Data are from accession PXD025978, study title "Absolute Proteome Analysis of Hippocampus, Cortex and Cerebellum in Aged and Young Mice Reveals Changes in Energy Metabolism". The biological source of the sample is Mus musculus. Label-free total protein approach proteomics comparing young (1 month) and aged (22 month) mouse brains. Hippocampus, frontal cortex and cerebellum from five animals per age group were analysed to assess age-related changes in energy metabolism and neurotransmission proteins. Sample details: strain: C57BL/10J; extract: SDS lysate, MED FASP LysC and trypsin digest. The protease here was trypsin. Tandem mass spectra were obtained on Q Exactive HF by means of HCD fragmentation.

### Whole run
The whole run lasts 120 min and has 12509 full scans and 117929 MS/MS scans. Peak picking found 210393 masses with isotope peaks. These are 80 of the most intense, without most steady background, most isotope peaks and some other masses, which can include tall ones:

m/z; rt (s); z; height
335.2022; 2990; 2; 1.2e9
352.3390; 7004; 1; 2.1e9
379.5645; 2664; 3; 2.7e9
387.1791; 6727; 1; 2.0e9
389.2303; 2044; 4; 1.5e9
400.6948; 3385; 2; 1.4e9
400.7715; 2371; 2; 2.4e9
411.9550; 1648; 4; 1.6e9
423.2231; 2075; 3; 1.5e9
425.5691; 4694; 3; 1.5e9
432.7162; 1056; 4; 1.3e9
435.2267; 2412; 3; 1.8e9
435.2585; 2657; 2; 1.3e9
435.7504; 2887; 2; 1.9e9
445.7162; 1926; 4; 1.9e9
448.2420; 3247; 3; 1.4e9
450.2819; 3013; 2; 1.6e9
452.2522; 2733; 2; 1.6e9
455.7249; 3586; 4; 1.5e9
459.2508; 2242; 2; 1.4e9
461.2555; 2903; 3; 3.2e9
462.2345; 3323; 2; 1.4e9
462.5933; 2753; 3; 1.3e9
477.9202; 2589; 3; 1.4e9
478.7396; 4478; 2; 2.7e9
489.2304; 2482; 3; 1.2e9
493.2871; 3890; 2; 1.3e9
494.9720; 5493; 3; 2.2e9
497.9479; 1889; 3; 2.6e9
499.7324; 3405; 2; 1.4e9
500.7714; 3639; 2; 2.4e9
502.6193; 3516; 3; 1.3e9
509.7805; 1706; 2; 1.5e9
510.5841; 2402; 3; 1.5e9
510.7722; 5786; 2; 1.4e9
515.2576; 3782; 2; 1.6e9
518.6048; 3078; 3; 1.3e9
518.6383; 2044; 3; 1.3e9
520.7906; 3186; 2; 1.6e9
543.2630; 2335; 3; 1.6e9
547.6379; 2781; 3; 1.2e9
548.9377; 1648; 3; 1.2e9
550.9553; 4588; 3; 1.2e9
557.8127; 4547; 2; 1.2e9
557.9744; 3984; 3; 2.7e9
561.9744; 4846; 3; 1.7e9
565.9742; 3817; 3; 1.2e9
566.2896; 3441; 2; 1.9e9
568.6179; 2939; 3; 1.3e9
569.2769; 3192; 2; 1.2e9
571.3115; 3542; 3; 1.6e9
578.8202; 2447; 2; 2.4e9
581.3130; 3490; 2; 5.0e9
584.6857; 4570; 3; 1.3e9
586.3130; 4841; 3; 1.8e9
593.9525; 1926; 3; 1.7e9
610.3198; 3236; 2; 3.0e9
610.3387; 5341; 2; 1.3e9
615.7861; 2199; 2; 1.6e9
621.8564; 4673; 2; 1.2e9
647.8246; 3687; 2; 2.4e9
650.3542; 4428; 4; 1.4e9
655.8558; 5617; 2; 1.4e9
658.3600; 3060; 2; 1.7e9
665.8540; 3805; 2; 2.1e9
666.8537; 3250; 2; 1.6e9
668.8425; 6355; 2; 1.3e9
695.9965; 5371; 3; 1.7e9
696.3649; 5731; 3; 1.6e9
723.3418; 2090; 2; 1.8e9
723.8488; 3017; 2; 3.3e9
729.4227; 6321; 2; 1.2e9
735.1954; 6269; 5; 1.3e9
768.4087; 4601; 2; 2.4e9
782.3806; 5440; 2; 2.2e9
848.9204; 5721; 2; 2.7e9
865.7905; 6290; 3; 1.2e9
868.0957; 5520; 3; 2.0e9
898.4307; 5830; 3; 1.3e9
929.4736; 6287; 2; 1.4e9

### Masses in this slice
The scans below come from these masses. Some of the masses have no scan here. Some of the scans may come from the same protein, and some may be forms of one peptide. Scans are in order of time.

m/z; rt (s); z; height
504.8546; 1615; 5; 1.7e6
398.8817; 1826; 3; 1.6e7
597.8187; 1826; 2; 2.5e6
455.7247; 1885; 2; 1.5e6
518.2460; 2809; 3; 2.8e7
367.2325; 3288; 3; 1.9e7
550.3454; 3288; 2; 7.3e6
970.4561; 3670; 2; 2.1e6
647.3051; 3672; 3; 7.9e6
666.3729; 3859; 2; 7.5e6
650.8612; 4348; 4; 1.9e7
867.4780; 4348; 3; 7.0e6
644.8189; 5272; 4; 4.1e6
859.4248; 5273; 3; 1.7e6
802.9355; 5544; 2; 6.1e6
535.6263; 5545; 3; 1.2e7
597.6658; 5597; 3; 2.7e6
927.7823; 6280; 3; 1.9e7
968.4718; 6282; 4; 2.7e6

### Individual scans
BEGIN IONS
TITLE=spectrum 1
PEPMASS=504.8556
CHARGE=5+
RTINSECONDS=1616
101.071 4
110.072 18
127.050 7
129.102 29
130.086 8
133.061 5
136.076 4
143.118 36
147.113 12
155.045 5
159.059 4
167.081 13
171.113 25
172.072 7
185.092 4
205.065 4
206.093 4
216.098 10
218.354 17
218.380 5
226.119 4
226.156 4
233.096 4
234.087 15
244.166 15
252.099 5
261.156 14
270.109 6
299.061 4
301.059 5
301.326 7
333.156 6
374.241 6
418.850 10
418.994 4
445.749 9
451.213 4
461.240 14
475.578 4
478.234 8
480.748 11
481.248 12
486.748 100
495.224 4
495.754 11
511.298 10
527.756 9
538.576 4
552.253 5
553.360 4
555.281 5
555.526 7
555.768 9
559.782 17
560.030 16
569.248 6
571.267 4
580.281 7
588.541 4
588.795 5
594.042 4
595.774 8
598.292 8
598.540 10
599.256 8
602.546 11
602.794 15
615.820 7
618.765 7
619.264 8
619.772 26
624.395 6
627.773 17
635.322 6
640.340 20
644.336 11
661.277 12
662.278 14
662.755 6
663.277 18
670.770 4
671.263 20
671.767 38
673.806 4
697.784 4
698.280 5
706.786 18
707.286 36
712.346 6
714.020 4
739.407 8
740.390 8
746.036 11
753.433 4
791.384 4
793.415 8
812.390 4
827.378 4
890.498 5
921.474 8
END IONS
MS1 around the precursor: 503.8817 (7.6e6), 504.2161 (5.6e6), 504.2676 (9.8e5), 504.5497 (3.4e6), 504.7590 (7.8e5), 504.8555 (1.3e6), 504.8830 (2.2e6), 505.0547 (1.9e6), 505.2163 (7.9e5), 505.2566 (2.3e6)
Proposed peptides: {"IGNPLDRDTNHGPQN(deam)HEAHLRK": "moderate", "IGNPLDRDTNHGPQ(deam)NHEAHLRK": "very weak"}
From: Cytosolic 10-formyltetrahydrofolate dehydrogenase (Aldh1l1, Q8R0Y6)
Fragment matches, taking the likeliest candidate: {"Imm-Q": 101.071, "Imm-H": 110.072, "y1-H2O": 129.102, "y1-NH3": 130.086, "a2": 143.118, "y1": 147.113, "b2": 171.113, "y7²⁺": 445.749, "y12³⁺": 475.578, "y4": 553.360, "y10²⁺": 615.820, "y5": 624.395, "y11-H2O²⁺": 635.322, "y11²⁺": 644.336, "y19³⁺": 746.036, "y6": 753.433, "y7": 890.498}

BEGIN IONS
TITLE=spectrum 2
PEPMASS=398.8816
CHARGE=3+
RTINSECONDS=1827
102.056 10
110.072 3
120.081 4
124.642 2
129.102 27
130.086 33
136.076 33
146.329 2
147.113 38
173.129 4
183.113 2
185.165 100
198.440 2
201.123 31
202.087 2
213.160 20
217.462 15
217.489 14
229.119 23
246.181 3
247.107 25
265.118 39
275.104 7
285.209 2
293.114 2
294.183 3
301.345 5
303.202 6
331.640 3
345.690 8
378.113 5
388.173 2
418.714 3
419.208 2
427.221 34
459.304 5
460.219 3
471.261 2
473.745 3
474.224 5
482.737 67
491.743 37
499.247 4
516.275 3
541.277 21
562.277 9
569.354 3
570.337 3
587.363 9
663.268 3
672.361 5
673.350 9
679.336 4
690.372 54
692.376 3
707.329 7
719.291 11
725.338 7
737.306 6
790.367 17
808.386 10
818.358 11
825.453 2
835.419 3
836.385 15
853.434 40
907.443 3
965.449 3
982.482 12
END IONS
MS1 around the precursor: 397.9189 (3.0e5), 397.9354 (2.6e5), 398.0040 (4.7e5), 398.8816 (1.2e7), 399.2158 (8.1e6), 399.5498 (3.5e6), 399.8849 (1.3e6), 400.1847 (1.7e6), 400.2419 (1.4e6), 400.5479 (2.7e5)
Proposed peptides: {"LVEYCQRGVK": "very strong"}
From: Cytosolic 10-formyltetrahydrofolate dehydrogenase (Aldh1l1, Q8R0Y6)
Fragment matches: {"Imm-E": 102.056, "y1-H2O": 129.102, "y1-NH3": 130.086, "Imm-Y": 136.076, "y1": 147.113, "a2": 185.165, "int. VE-CO": 201.123, "b2": 213.160, "int. VE": 229.119, "y2": 246.181, "int. EY-CO": 265.118, "int. EY-H2O": 275.104, "int. EY": 293.114, "y5²⁺": 294.183, "y3": 303.202, "y6²⁺": 345.690, "int. CQR": 388.173, "y7²⁺": 427.221, "y4": 459.304, "y8-H2O²⁺": 482.737, "y8²⁺": 491.743, "y9²⁺": 541.277, "y5-NH3": 570.337, "y5": 587.363, "y6-NH3": 673.350, "y6": 690.372, "y7": 853.434, "y8-NH3": 965.449, "y8": 982.482}

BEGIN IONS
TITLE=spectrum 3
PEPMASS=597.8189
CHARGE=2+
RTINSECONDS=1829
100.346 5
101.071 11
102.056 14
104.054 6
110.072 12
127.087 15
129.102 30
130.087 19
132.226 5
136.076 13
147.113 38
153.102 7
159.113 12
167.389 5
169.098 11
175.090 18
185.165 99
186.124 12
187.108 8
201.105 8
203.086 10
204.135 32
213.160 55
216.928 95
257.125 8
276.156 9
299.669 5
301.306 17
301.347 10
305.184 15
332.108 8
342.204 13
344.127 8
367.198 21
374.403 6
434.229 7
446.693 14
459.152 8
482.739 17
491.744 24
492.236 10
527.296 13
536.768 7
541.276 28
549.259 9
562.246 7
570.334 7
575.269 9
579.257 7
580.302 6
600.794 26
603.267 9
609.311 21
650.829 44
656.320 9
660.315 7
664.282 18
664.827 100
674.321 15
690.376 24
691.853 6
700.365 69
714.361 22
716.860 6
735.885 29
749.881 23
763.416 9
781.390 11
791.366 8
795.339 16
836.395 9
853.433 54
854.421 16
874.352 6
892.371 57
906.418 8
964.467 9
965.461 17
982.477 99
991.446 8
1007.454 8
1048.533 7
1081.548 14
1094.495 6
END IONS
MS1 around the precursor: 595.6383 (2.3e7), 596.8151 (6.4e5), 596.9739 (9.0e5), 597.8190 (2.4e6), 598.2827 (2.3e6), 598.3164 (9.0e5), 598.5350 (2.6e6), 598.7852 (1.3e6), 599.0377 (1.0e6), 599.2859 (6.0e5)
Same neutral mass as scan 2, at another charge and at about the same time. The peaks in common include scan 2's b2, y1, y6, y7, y8, y8²⁺ and y9²⁺.
Proposed peptides: {"LVEYCQRGVK": "strong"}
From: Cytosolic 10-formyltetrahydrofolate dehydrogenase (Aldh1l1, Q8R0Y6)
Fragment matches: {"Imm-Q": 101.071, "Imm-E": 102.056, "y1-H2O": 129.102, "y1-NH3": 130.087, "Imm-Y": 136.076, "y1": 147.113, "a2": 185.165, "b2": 213.160, "b3": 342.204, "y8-H2O²⁺": 482.739, "y8²⁺": 491.744, "y9²⁺": 541.276, "y5-NH3": 570.334, "y6": 690.376, "y7-NH3": 836.395, "y7": 853.433, "y8-H2O": 964.467, "y8-NH3": 965.461, "y8": 982.477, "b9": 1048.533, "y9": 1081.548}

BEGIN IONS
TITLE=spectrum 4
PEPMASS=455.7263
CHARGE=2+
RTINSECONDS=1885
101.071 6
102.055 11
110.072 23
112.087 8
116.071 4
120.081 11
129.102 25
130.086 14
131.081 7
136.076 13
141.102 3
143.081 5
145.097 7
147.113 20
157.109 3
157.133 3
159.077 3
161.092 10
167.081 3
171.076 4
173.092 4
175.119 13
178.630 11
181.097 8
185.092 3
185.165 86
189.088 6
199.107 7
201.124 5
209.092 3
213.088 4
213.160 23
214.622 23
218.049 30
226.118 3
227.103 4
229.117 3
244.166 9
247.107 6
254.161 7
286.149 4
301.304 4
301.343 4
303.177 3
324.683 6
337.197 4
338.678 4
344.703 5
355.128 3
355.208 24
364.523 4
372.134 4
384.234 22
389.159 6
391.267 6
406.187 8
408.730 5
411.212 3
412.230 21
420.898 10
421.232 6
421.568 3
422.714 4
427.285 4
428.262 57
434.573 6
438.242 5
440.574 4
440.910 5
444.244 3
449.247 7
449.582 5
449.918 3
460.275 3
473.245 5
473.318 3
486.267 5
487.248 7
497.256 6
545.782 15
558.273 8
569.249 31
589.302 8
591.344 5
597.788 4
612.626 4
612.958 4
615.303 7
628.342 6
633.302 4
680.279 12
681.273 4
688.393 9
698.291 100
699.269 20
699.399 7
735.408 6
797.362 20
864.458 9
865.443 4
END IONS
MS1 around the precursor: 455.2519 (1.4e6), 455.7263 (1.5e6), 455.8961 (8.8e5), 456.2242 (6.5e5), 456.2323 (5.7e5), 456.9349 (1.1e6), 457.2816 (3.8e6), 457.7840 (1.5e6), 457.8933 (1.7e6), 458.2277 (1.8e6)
Relative to scan 2, the neutral mass is about 284.18 Da lighter. Shared peaks include that scan's b2. Moved by the same mass: that scan's y4 to 175.119 (y1 here), y5 to 303.177 (y2 here), y6 to 406.187 (y3 here), y7 to 569.249 (y4 here), y8 to 698.291 (y5 here).
Proposed peptides: {"LVEYCQR": "very strong"}
From: Cytosolic 10-formyltetrahydrofolate dehydrogenase (Aldh1l1, Q8R0Y6)
Fragment matches: {"Imm-Q": 101.071, "Imm-E": 102.055, "Imm-R-NH3": 112.087, "Imm-Y": 136.076, "y1-H2O": 157.109, "y1": 175.119, "a2": 185.165, "b2": 213.160, "y2-NH3": 286.149, "y2": 303.177, "y3-NH3": 389.159, "y3": 406.187, "y4": 569.249, "y5-H2O": 680.279, "y5-NH3": 681.273, "y5": 698.291, "y6": 797.362}

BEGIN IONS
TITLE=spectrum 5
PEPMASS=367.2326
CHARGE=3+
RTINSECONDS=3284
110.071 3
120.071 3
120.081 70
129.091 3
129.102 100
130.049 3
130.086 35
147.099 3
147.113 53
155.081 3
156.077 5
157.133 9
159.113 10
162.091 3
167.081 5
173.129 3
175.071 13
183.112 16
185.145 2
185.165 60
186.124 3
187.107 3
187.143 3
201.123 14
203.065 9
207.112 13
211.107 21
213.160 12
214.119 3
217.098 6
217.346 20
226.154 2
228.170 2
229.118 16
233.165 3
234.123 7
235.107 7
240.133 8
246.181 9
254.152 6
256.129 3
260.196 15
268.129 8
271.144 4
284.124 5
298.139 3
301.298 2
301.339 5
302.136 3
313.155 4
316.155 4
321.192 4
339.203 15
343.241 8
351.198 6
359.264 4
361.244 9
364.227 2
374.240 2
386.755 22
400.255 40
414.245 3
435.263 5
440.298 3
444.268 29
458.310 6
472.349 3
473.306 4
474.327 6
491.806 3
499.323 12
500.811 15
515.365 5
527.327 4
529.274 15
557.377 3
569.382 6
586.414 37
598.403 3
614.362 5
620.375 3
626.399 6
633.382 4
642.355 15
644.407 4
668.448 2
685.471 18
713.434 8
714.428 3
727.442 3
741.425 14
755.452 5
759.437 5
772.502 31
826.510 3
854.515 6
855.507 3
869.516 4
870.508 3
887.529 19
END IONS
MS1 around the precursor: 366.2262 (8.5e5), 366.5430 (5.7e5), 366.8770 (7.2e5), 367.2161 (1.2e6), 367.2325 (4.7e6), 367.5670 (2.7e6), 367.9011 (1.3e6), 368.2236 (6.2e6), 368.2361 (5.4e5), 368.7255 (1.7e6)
Proposed peptides: {"VLDSVARIVK": "very strong"}
From: CDGSH iron-sulfur domain-containing protein 2 (Cisd2, Q9CQB5)
Fragment matches: {"y1-H2O": 129.102, "y1-NH3": 130.086, "y1": 147.113, "a2": 185.165, "b2": 213.160, "y2-H2O": 228.170, "y2": 246.181, "int. DSV-H2O": 284.124, "int. DSV": 302.136, "y6²⁺": 343.241, "y3": 359.264, "y7²⁺": 386.755, "int. SVAR": 414.245, "y8-H2O²⁺": 435.263, "int. VARI": 440.298, "y8²⁺": 444.268, "y9-H2O²⁺": 491.806, "y9²⁺": 500.811, "y4": 515.365, "y5-NH3": 569.382, "y6-NH3": 668.448, "y6": 685.471, "a7": 713.434, "b7": 741.425, "y7": 772.502, "a8": 826.510, "b8": 854.515, "y8-H2O": 869.516, "y8-NH3": 870.508, "y8": 887.529}

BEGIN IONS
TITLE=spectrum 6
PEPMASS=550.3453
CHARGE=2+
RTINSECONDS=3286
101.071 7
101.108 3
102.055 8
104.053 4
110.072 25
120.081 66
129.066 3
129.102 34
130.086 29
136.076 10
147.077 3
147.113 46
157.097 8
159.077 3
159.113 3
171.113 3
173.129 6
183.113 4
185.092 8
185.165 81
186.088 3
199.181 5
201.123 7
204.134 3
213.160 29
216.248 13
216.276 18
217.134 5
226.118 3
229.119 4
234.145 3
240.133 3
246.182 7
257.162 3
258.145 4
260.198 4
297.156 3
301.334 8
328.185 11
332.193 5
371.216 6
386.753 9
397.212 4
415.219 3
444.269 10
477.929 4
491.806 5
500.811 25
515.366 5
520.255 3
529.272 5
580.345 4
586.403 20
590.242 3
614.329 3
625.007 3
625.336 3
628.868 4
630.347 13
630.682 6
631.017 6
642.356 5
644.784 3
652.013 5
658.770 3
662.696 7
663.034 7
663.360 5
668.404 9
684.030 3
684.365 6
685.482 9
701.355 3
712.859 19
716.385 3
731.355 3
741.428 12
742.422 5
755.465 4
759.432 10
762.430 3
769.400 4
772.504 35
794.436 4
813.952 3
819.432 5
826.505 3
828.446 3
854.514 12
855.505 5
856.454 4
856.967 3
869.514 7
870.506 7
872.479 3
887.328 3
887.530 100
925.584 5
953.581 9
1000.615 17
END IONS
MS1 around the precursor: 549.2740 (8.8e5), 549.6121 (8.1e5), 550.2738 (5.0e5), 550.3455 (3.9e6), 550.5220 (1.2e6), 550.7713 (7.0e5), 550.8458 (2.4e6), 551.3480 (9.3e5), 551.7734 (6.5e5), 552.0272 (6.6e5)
The same neutral mass as scan 5, at another charge and at about the same time. Recurring here: that scan's y1, y2, y4, y7, y7²⁺, y8, y8²⁺ and y9²⁺.
Proposed peptides: {"VLDSVARIVK": "very strong"}
From: CDGSH iron-sulfur domain-containing protein 2 (Cisd2, Q9CQB5)
Fragment matches: {"Imm-K": 101.108, "y1-H2O": 129.102, "y1-NH3": 130.086, "y1": 147.113, "int. VA": 171.113, "a2": 185.165, "int. LD-CO": 201.123, "b2": 213.160, "int. LD": 229.119, "int. SVA-H2O": 240.133, "y2": 246.182, "int. SVA": 258.145, "b3": 328.185, "b7²⁺": 371.216, "y7²⁺": 386.753, "b4-H2O": 397.212, "b4": 415.219, "y8²⁺": 444.269, "y9-H2O²⁺": 491.806, "y9²⁺": 500.811, "y4": 515.366, "y5": 586.403, "b7": 741.428, "y7": 772.504, "b8": 854.514, "y8-H2O": 869.514, "y8-NH3": 870.506, "y8": 887.530, "a9": 925.584, "b9": 953.581, "y9": 1000.615}

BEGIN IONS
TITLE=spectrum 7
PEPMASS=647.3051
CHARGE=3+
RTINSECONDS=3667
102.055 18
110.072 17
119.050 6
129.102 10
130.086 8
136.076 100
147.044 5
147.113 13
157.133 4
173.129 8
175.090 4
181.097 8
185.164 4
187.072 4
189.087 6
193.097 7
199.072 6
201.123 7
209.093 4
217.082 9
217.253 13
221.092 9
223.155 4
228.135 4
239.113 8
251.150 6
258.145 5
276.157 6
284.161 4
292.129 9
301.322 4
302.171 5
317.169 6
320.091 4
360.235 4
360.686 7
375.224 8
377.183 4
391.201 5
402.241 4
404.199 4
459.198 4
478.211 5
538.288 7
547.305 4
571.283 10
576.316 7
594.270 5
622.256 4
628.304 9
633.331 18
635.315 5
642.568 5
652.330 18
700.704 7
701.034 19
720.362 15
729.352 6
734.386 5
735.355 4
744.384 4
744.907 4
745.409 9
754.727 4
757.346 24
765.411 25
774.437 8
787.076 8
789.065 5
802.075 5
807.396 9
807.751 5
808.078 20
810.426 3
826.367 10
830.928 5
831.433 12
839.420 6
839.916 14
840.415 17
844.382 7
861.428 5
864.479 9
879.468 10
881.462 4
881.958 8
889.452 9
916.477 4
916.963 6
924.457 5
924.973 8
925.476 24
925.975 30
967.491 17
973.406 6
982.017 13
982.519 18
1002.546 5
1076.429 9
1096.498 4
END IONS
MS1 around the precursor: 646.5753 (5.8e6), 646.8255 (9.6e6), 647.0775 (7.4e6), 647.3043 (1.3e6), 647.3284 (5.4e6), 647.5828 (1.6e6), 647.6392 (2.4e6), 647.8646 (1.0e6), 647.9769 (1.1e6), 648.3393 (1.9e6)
Proposed peptides: {"LRGEDGESECVINYVEK": "very strong"}
From: Cytosolic 10-formyltetrahydrofolate dehydrogenase (Aldh1l1, Q8R0Y6)
Fragment matches: {"Imm-E": 102.055, "y1-H2O": 129.102, "y1-NH3": 130.086, "Imm-Y": 136.076, "y1": 147.113, "y2-H2O": 258.145, "y2": 276.157, "int. SEC": 320.091, "y3": 375.224, "int. NYV": 377.183, "b9-H2O²⁺": 478.211, "y4": 538.288, "b5": 571.283, "b6": 628.304, "y5": 652.330, "a7": 729.352, "b7": 757.346, "y6": 765.411, "b8-H2O": 826.367, "b8": 844.382, "y7": 864.479, "y8": 967.491, "b10": 1076.429}

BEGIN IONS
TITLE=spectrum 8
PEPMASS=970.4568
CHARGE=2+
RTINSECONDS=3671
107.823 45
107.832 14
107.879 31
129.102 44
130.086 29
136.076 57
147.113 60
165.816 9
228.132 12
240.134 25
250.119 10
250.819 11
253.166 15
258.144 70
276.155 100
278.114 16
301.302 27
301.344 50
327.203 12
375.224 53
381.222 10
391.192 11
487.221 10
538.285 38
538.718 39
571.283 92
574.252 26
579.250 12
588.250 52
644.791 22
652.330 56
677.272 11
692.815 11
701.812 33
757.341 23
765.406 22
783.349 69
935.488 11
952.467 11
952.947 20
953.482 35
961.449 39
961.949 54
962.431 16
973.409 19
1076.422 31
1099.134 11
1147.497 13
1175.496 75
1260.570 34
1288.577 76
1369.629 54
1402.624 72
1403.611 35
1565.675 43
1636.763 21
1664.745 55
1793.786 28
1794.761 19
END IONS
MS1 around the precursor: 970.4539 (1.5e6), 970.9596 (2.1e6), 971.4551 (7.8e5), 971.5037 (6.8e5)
Same neutral mass as scan 7, at another charge and at about the same time. Recurring here: scan 7's b7, b10, y1, y2, y3, y4, y5 and y6.
Proposed peptides: {"LRGEDGESECVINYVEK": "very strong"}
From: Cytosolic 10-formyltetrahydrofolate dehydrogenase (Aldh1l1, Q8R0Y6)
Fragment matches: {"y1-H2O": 129.102, "y1-NH3": 130.086, "Imm-Y": 136.076, "y1": 147.113, "int. IN": 228.132, "int. NY-CO": 250.119, "b2-NH3": 253.166, "y2-H2O": 258.144, "y2": 276.155, "int. NY": 278.114, "int. VIN": 327.203, "y3": 375.224, "b9²⁺": 487.221, "y4": 538.285, "b10²⁺": 538.718, "b5": 571.283, "b11-H2O²⁺": 579.250, "b11²⁺": 588.250, "b12²⁺": 644.791, "y5": 652.330, "b13-H2O²⁺": 692.815, "b13²⁺": 701.812, "b7": 757.341, "y6": 765.406, "b14²⁺": 783.349, "parent-H2O²⁺": 961.449, "parent-NH3²⁺": 961.949, "b9": 973.409, "b10": 1076.422, "a11": 1147.497, "b11": 1175.496, "b12": 1288.577, "y12": 1369.629, "b13": 1402.624, "b14": 1565.675, "a15": 1636.763, "b15": 1664.745, "b16": 1793.786}

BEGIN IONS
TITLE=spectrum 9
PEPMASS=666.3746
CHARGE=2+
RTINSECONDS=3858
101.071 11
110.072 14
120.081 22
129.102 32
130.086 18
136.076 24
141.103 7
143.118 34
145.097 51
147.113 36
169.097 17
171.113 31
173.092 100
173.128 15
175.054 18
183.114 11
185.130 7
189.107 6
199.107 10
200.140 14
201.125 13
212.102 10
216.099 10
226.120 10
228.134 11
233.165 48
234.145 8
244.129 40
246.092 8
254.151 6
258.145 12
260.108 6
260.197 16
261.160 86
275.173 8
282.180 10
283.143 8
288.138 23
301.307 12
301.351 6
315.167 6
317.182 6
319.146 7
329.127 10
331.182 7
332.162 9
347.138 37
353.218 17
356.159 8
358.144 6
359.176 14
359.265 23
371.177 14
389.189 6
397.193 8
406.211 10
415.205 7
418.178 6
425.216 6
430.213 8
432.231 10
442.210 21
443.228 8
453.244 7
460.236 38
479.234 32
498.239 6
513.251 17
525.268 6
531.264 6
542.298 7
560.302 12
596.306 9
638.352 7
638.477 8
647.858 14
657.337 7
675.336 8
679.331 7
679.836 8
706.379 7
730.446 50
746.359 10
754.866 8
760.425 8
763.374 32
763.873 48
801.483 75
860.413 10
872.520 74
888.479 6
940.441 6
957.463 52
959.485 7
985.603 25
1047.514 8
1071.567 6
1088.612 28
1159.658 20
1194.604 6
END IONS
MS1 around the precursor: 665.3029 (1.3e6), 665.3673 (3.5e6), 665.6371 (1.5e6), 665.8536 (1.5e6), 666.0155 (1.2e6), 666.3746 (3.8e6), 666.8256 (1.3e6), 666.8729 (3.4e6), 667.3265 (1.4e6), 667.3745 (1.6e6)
Proposed peptides: {"TAACLAAGNTVVIK": "strong"}
From: Cytosolic 10-formyltetrahydrofolate dehydrogenase (Aldh1l1, Q8R0Y6)
Fragment matches: {"y1-H2O": 129.102, "y1-NH3": 130.086, "a2": 145.097, "y1": 147.113, "b2": 173.092, "b3-H2O": 226.120, "b3": 244.129, "int. AAC": 246.092, "y2": 260.197, "int. ACL": 288.138, "int. NTV": 315.167, "a4": 319.146, "b4-H2O": 329.127, "b4": 347.138, "int. AACL": 359.176, "y3": 359.265, "b5-H2O": 442.210, "b6-H2O": 513.251, "b6": 531.264, "y7": 730.446, "y8": 801.483, "y9": 872.520, "y10": 985.603, "y11": 1088.612, "y12": 1159.658}

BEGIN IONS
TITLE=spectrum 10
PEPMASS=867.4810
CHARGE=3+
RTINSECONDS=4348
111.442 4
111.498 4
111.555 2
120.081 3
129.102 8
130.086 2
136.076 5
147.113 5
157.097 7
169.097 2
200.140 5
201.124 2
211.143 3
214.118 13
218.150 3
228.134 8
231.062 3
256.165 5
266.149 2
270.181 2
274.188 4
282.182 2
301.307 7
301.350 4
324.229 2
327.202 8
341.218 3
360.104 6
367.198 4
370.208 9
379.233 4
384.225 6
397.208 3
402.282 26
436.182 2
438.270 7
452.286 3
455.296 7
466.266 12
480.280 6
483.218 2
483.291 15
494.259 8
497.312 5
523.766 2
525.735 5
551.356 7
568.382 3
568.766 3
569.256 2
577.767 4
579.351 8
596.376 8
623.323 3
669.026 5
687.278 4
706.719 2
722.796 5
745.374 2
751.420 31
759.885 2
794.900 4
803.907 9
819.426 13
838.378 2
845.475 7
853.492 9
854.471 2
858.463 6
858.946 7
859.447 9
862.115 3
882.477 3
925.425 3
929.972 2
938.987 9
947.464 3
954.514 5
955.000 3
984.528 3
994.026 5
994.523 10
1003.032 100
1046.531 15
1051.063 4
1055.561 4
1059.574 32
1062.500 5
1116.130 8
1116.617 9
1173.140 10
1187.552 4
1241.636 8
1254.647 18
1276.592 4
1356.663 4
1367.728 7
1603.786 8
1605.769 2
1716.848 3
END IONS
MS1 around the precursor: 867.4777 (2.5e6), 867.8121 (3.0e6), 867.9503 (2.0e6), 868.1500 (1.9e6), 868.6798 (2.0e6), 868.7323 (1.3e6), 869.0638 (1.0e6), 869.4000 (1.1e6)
Proposed peptides: {"GVVNILPGSGSLVGQRLSDHPDVRK": "strong"}
From: Cytosolic 10-formyltetrahydrofolate dehydrogenase (Aldh1l1, Q8R0Y6)
Fragment matches: {"a2": 129.102, "y1-NH3": 130.086, "y1": 147.113, "b2": 157.097, "int. NI-CO": 200.140, "int. SL": 201.124, "int. LP": 211.143, "int. VN": 214.118, "int. NI": 228.134, "b3": 256.165, "int. LVG": 270.181, "int. ILP": 324.229, "int. VNI": 327.202, "int. NIL": 341.218, "b4": 370.208, "y3": 402.282, "int. NILP": 438.270, "a5": 455.296, "b5-NH3": 466.266, "b5": 483.291, "a6": 568.382, "b6-NH3": 579.351, "b6": 596.376, "y6": 751.420, "y16²⁺": 882.477, "y18²⁺": 954.514, "y19-NH3²⁺": 994.523, "y19²⁺": 1003.032, "y20-NH3²⁺": 1051.063, "y20²⁺": 1059.574, "y22²⁺": 1173.140}

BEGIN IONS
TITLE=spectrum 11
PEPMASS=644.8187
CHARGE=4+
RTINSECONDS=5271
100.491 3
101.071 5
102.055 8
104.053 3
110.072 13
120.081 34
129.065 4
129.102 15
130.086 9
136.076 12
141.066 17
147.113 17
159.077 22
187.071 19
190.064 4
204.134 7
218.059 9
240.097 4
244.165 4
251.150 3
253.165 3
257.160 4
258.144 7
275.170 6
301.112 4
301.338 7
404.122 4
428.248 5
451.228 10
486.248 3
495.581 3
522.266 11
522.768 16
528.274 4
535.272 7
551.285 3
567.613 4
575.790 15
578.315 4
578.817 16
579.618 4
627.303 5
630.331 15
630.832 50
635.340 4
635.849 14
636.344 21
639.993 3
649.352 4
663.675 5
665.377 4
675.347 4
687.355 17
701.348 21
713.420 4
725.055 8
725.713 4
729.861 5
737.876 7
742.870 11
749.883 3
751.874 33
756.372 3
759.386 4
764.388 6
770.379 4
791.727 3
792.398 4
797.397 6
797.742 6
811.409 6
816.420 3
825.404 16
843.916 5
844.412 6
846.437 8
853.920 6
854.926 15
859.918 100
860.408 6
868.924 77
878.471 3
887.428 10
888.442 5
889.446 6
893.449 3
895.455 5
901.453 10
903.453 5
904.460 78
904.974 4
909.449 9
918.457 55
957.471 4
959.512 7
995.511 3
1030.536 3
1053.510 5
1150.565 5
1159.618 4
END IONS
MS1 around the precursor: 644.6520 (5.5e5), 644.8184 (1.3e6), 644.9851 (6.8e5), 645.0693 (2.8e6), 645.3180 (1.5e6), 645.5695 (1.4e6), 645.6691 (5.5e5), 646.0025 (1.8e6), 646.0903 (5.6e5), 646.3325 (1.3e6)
Proposed peptides: {"GENCIAAGRLFVEDSIHDQFVQK": "very strong"}
From: Cytosolic 10-formyltetrahydrofolate dehydrogenase (Aldh1l1, Q8R0Y6)
Fragment matches: {"Imm-Q": 101.071, "Imm-E": 102.055, "Imm-H": 110.072, "Imm-F": 120.081, "y1-H2O": 129.102, "y1-NH3": 130.086, "y1": 147.113, "a2": 159.077, "b2": 187.071, "y2-H2O": 257.160, "y2-NH3": 258.144, "y2": 275.170, "b3": 301.112, "b4": 404.122, "y7²⁺": 451.228, "y9²⁺": 551.285, "y16³⁺": 639.993, "y17³⁺": 663.675, "y18³⁺": 687.355, "y19³⁺": 725.055, "y20³⁺": 759.386, "y6": 764.388, "y21³⁺": 797.397, "y14-H2O²⁺": 843.916, "y14-NH3²⁺": 844.412, "y7": 901.453, "y18²⁺": 1030.536}

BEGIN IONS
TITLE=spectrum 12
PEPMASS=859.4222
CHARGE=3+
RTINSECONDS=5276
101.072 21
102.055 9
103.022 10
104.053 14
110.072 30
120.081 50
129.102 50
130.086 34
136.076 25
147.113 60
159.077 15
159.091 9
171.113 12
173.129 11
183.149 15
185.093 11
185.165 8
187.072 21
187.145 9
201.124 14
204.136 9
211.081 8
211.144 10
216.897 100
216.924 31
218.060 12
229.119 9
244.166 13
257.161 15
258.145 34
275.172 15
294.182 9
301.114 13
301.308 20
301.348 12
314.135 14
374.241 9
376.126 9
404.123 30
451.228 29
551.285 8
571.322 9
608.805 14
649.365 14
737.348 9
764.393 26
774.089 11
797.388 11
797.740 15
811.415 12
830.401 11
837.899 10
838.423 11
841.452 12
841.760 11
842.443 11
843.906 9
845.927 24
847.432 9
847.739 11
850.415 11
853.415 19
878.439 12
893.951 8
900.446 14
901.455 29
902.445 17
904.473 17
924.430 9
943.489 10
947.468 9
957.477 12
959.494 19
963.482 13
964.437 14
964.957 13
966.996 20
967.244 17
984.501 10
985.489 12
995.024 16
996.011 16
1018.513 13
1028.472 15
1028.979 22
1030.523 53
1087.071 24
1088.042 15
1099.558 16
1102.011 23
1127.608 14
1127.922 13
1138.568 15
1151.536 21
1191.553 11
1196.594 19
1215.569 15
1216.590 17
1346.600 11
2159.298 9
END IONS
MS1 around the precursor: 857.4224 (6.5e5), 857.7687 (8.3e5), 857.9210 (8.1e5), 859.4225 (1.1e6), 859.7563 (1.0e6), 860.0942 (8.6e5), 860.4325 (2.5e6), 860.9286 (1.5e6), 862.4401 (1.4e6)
Same neutral mass as scan 11, in a different charge state and at about the same time. The peaks in common include scan 11's b4, y1, y2, y6, y7, y7²⁺, y9²⁺ and y18²⁺.
Proposed peptides: {"GENCIAAGRLFVEDSIHDQFVQK": "very strong"}
From: Cytosolic 10-formyltetrahydrofolate dehydrogenase (Aldh1l1, Q8R0Y6)
Fragment matches: {"Imm-Q": 101.072, "Imm-E": 102.055, "Imm-H": 110.072, "Imm-F": 120.081, "y1-H2O": 129.102, "y1-NH3": 130.086, "y1": 147.113, "a2": 159.077, "int. SI-CO": 173.129, "b2": 187.072, "int. SI": 201.124, "int. NC": 218.060, "int. VE": 229.119, "y2-H2O": 257.161, "y2-NH3": 258.145, "y2": 275.172, "b3": 301.114, "y3": 374.241, "a4": 376.126, "b4": 404.123, "y7²⁺": 451.228, "y9²⁺": 551.285, "y10²⁺": 608.805, "y5": 649.365, "y6": 764.393, "b16²⁺": 838.423, "parent-H2O³⁺": 853.415, "y7": 901.455, "y16²⁺": 959.494, "b18²⁺": 964.437, "b10": 985.489, "y17²⁺": 995.024, "b19²⁺": 1028.472, "b19²⁺ M+1": 1028.979, "y18²⁺": 1030.523, "y19²⁺": 1087.071, "b20²⁺": 1102.011, "y20²⁺": 1138.568, "b21²⁺": 1151.536, "b22²⁺": 1215.569, "y10": 1216.590}

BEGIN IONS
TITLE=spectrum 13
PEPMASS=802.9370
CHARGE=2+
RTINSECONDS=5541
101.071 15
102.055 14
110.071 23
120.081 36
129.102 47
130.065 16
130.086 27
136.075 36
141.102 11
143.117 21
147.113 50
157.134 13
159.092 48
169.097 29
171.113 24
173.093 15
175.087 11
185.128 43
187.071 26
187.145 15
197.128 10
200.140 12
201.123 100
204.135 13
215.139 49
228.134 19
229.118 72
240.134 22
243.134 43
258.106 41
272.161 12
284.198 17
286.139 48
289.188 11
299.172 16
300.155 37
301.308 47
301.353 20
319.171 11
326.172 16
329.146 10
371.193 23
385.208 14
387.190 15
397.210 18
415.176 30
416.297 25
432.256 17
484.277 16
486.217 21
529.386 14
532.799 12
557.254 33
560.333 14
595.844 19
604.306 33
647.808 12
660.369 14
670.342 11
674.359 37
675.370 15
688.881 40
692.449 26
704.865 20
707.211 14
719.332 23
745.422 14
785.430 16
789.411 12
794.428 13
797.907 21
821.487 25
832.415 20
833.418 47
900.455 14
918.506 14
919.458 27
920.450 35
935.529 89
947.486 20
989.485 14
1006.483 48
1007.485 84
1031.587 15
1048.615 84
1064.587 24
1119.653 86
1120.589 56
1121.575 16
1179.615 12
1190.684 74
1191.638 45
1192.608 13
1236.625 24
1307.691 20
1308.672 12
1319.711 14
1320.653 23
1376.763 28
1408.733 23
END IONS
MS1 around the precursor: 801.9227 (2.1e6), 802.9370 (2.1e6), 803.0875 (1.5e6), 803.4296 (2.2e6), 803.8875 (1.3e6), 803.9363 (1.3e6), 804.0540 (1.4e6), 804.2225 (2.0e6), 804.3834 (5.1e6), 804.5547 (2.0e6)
Proposed peptides: {"DLGEAALNEYLRIK": "very strong"}
From: Cytosolic 10-formyltetrahydrofolate dehydrogenase (Aldh1l1, Q8R0Y6)
Fragment matches: {"Imm-E": 102.055, "y1-H2O": 129.102, "y1-NH3": 130.086, "Imm-Y": 136.075, "y1": 147.113, "a2": 201.123, "b2": 229.118, "int. GEA": 258.106, "b3": 286.139, "int. ALN": 299.172, "int. LGE": 300.155, "int. GEAA": 329.146, "int. LGEA": 371.193, "int. EAAL": 385.208, "b4": 415.176, "y3": 416.297, "b5": 486.217, "y4": 529.386, "b6": 557.254, "y9²⁺": 560.333, "y10²⁺": 595.844, "y11²⁺": 660.369, "b7": 670.342, "y12²⁺": 688.881, "y5": 692.449, "y13²⁺": 745.422, "parent-NH3²⁺": 794.428, "y6": 821.487, "y7-NH3": 918.506, "y7": 935.529, "y8-NH3": 1031.587, "y8": 1048.615, "y9": 1119.653, "y10": 1190.684, "y11": 1319.711, "y12": 1376.763}

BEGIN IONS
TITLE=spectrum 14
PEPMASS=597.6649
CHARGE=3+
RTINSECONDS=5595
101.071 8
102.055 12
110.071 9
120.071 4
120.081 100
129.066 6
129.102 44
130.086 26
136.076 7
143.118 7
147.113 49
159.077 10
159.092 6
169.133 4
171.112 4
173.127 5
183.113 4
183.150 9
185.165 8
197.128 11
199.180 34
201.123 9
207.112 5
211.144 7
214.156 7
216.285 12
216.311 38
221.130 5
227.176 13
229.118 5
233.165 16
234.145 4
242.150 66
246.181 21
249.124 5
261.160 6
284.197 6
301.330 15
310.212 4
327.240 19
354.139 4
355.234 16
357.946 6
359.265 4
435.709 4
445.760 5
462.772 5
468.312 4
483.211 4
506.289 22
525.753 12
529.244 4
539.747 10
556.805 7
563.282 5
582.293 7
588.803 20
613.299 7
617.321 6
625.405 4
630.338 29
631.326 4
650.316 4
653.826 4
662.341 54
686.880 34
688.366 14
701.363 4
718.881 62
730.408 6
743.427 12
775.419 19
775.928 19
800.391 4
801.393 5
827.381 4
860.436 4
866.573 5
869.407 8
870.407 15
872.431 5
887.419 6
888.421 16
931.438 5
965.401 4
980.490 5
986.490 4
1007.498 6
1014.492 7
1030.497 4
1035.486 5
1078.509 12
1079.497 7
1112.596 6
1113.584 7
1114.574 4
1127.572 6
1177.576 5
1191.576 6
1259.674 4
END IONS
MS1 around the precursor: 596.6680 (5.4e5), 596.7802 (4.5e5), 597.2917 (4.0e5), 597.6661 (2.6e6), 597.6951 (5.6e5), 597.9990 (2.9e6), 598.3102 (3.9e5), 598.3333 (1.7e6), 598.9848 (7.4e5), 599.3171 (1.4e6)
Proposed peptides: {"AGLILFGNDDRM(ox)LLVK": "very strong"}
From: Cytosolic 10-formyltetrahydrofolate dehydrogenase (Aldh1l1, Q8R0Y6)
Fragment matches: {"a2": 101.071, "Imm-F": 120.081, "b2": 129.066, "y1-H2O": 129.102, "y1-NH3": 130.086, "y1": 147.113, "a3": 214.156, "b3": 242.150, "y2": 246.181, "int. GLI": 284.197, "a4": 327.240, "b4": 355.234, "y3": 359.265, "y7²⁺": 445.760, "y10-CH4SO²⁺": 556.805, "y10²⁺": 588.803, "y11-CH4SO²⁺": 630.338, "y11-NH3²⁺": 653.826, "y11²⁺": 662.341, "y12-CH4SO²⁺": 686.880, "y12²⁺": 718.881, "y13-CH4SO²⁺": 743.427, "y13²⁺": 775.419, "y11-CH4SO": 1259.674}

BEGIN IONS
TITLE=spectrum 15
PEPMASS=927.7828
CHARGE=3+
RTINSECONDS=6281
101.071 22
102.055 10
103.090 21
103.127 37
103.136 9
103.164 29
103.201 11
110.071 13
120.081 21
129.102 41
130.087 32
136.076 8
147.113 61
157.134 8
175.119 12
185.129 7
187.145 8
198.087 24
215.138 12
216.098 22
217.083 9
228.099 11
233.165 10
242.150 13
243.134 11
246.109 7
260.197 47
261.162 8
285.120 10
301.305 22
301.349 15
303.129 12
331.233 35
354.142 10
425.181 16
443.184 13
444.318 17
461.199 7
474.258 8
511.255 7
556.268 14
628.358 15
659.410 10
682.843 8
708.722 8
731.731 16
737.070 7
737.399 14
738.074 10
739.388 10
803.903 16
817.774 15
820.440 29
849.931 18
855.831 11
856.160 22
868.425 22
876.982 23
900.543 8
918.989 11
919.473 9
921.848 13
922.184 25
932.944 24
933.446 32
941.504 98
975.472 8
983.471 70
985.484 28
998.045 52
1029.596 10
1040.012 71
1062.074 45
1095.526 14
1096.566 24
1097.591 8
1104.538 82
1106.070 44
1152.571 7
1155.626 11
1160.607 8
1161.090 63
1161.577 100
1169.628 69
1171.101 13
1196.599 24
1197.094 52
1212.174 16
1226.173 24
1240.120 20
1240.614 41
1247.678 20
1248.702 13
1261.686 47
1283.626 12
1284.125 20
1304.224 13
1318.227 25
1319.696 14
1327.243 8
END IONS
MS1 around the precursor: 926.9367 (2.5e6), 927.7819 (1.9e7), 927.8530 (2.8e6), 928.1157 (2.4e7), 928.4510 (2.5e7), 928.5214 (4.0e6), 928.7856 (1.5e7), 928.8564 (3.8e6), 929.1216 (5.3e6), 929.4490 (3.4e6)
Proposed peptides: {"GSASSALELTEEELATAEAVRSSWMR": "very strong"}
From: Cytosolic 10-formyltetrahydrofolate dehydrogenase (Aldh1l1, Q8R0Y6)
Fragment matches: {"Imm-E": 102.055, "y1": 175.119, "b3-H2O": 198.087, "b3": 216.098, "int. SAS-H2O": 228.099, "int. SAS": 246.109, "b4-H2O": 285.120, "b4": 303.129, "b6-H2O": 443.184, "b6": 461.199, "b7-H2O": 556.268, "y12²⁺": 682.843, "y13²⁺": 739.388, "y14²⁺": 803.903, "y15²⁺": 868.425, "y16²⁺": 932.944, "y16²⁺ M+1": 933.446, "y8-NH3": 975.472, "y17²⁺": 983.471, "y18²⁺": 1040.012, "y19-H2O²⁺": 1095.526, "y19²⁺": 1104.538, "y20-NH3²⁺": 1152.571, "y20²⁺": 1161.090, "y21²⁺": 1196.599, "y21²⁺ M+1": 1197.094, "y22²⁺": 1240.120, "y22²⁺ M+1": 1240.614, "y23²⁺": 1283.626, "y23²⁺ M+1": 1284.125}

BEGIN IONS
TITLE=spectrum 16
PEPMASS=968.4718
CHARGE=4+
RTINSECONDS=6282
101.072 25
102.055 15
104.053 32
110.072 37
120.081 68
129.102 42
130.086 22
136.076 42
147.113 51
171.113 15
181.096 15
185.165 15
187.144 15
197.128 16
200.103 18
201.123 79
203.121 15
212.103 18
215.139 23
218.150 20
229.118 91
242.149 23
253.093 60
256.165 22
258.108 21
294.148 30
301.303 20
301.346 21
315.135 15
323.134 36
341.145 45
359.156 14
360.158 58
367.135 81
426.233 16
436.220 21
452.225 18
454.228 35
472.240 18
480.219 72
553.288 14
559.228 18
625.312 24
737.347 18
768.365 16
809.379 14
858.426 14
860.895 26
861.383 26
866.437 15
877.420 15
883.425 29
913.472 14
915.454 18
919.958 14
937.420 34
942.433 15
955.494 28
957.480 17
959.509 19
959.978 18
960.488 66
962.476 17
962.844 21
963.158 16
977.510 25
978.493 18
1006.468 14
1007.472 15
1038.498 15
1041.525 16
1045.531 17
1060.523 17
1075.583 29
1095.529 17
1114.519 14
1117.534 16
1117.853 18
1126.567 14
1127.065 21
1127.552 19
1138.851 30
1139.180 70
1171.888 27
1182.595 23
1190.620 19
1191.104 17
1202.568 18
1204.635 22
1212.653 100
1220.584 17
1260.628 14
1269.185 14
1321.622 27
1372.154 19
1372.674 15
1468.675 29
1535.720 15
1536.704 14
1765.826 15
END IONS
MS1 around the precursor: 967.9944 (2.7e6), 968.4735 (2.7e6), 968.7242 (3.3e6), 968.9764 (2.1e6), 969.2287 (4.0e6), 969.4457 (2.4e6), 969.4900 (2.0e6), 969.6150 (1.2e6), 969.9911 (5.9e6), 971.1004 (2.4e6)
Proposed peptides: {"EGATLVCGGNQVPRPGFFFQPTVFTDVEDHMYIAK": "strong"}
From: Cytosolic 10-formyltetrahydrofolate dehydrogenase (Aldh1l1, Q8R0Y6)
Fragment matches: {"Imm-Q": 101.072, "a1": 102.055, "Imm-M": 104.053, "Imm-H": 110.072, "Imm-F": 120.081, "y1-H2O": 129.102, "y1-NH3": 130.086, "Imm-Y": 136.076, "y1": 147.113, "y2-NH3": 201.123, "y2": 218.150, "b3": 258.108, "b4-H2O": 341.145, "b4": 359.156, "int. QPTV": 426.233, "b5-H2O": 454.228, "b5": 472.240, "y7": 877.420, "y15²⁺": 883.425, "y8": 1006.468, "y8 M+1": 1007.472, "y11": 1321.622, "y12": 1468.675, "y15": 1765.826}

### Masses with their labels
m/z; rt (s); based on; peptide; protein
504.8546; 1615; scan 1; IGNPLDRDTNHGPQN(deam)HEAHLRK (site uncertain); Aldh1l1
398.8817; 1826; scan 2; LVEYCQRGVK; Aldh1l1
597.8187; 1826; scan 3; LVEYCQRGVK; Aldh1l1
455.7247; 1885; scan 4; LVEYCQR; Aldh1l1
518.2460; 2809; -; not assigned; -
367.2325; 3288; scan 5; VLDSVARIVK; Cisd2
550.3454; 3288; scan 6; VLDSVARIVK; Cisd2
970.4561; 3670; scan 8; LRGEDGESECVINYVEK; Aldh1l1
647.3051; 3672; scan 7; LRGEDGESECVINYVEK; Aldh1l1
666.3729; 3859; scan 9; TAACLAAGNTVVIK; Aldh1l1
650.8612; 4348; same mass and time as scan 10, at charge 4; GVVNILPGSGSLVGQRLSDHPDVRK; Aldh1l1
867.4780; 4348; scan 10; GVVNILPGSGSLVGQRLSDHPDVRK; Aldh1l1
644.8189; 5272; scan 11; GENCIAAGRLFVEDSIHDQFVQK; Aldh1l1
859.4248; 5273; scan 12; GENCIAAGRLFVEDSIHDQFVQK; Aldh1l1
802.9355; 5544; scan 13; DLGEAALNEYLRIK; Aldh1l1
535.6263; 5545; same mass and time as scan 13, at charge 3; DLGEAALNEYLRIK; Aldh1l1
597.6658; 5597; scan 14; AGLILFGNDDRM(ox)LLVK; Aldh1l1
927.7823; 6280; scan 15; GSASSALELTEEELATAEAVRSSWMR; Aldh1l1
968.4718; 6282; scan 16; EGATLVCGGNQVPRPGFFFQPTVFTDVEDHMYIAK; Aldh1l1

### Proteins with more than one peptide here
- Scans 1, 2, 3, 4, 7, 8, 9, 10, 11, 12, 13, 14, 15 and 16: 11 peptides of Cytosolic 10-formyltetrahydrofolate dehydrogenase (Aldh1l1, Q8R0Y6). These scans cover residues 275-290, 308-333, 395-411, 584-597, 621-645, 704-726, 736-802 and 883-896 of its 902 residues.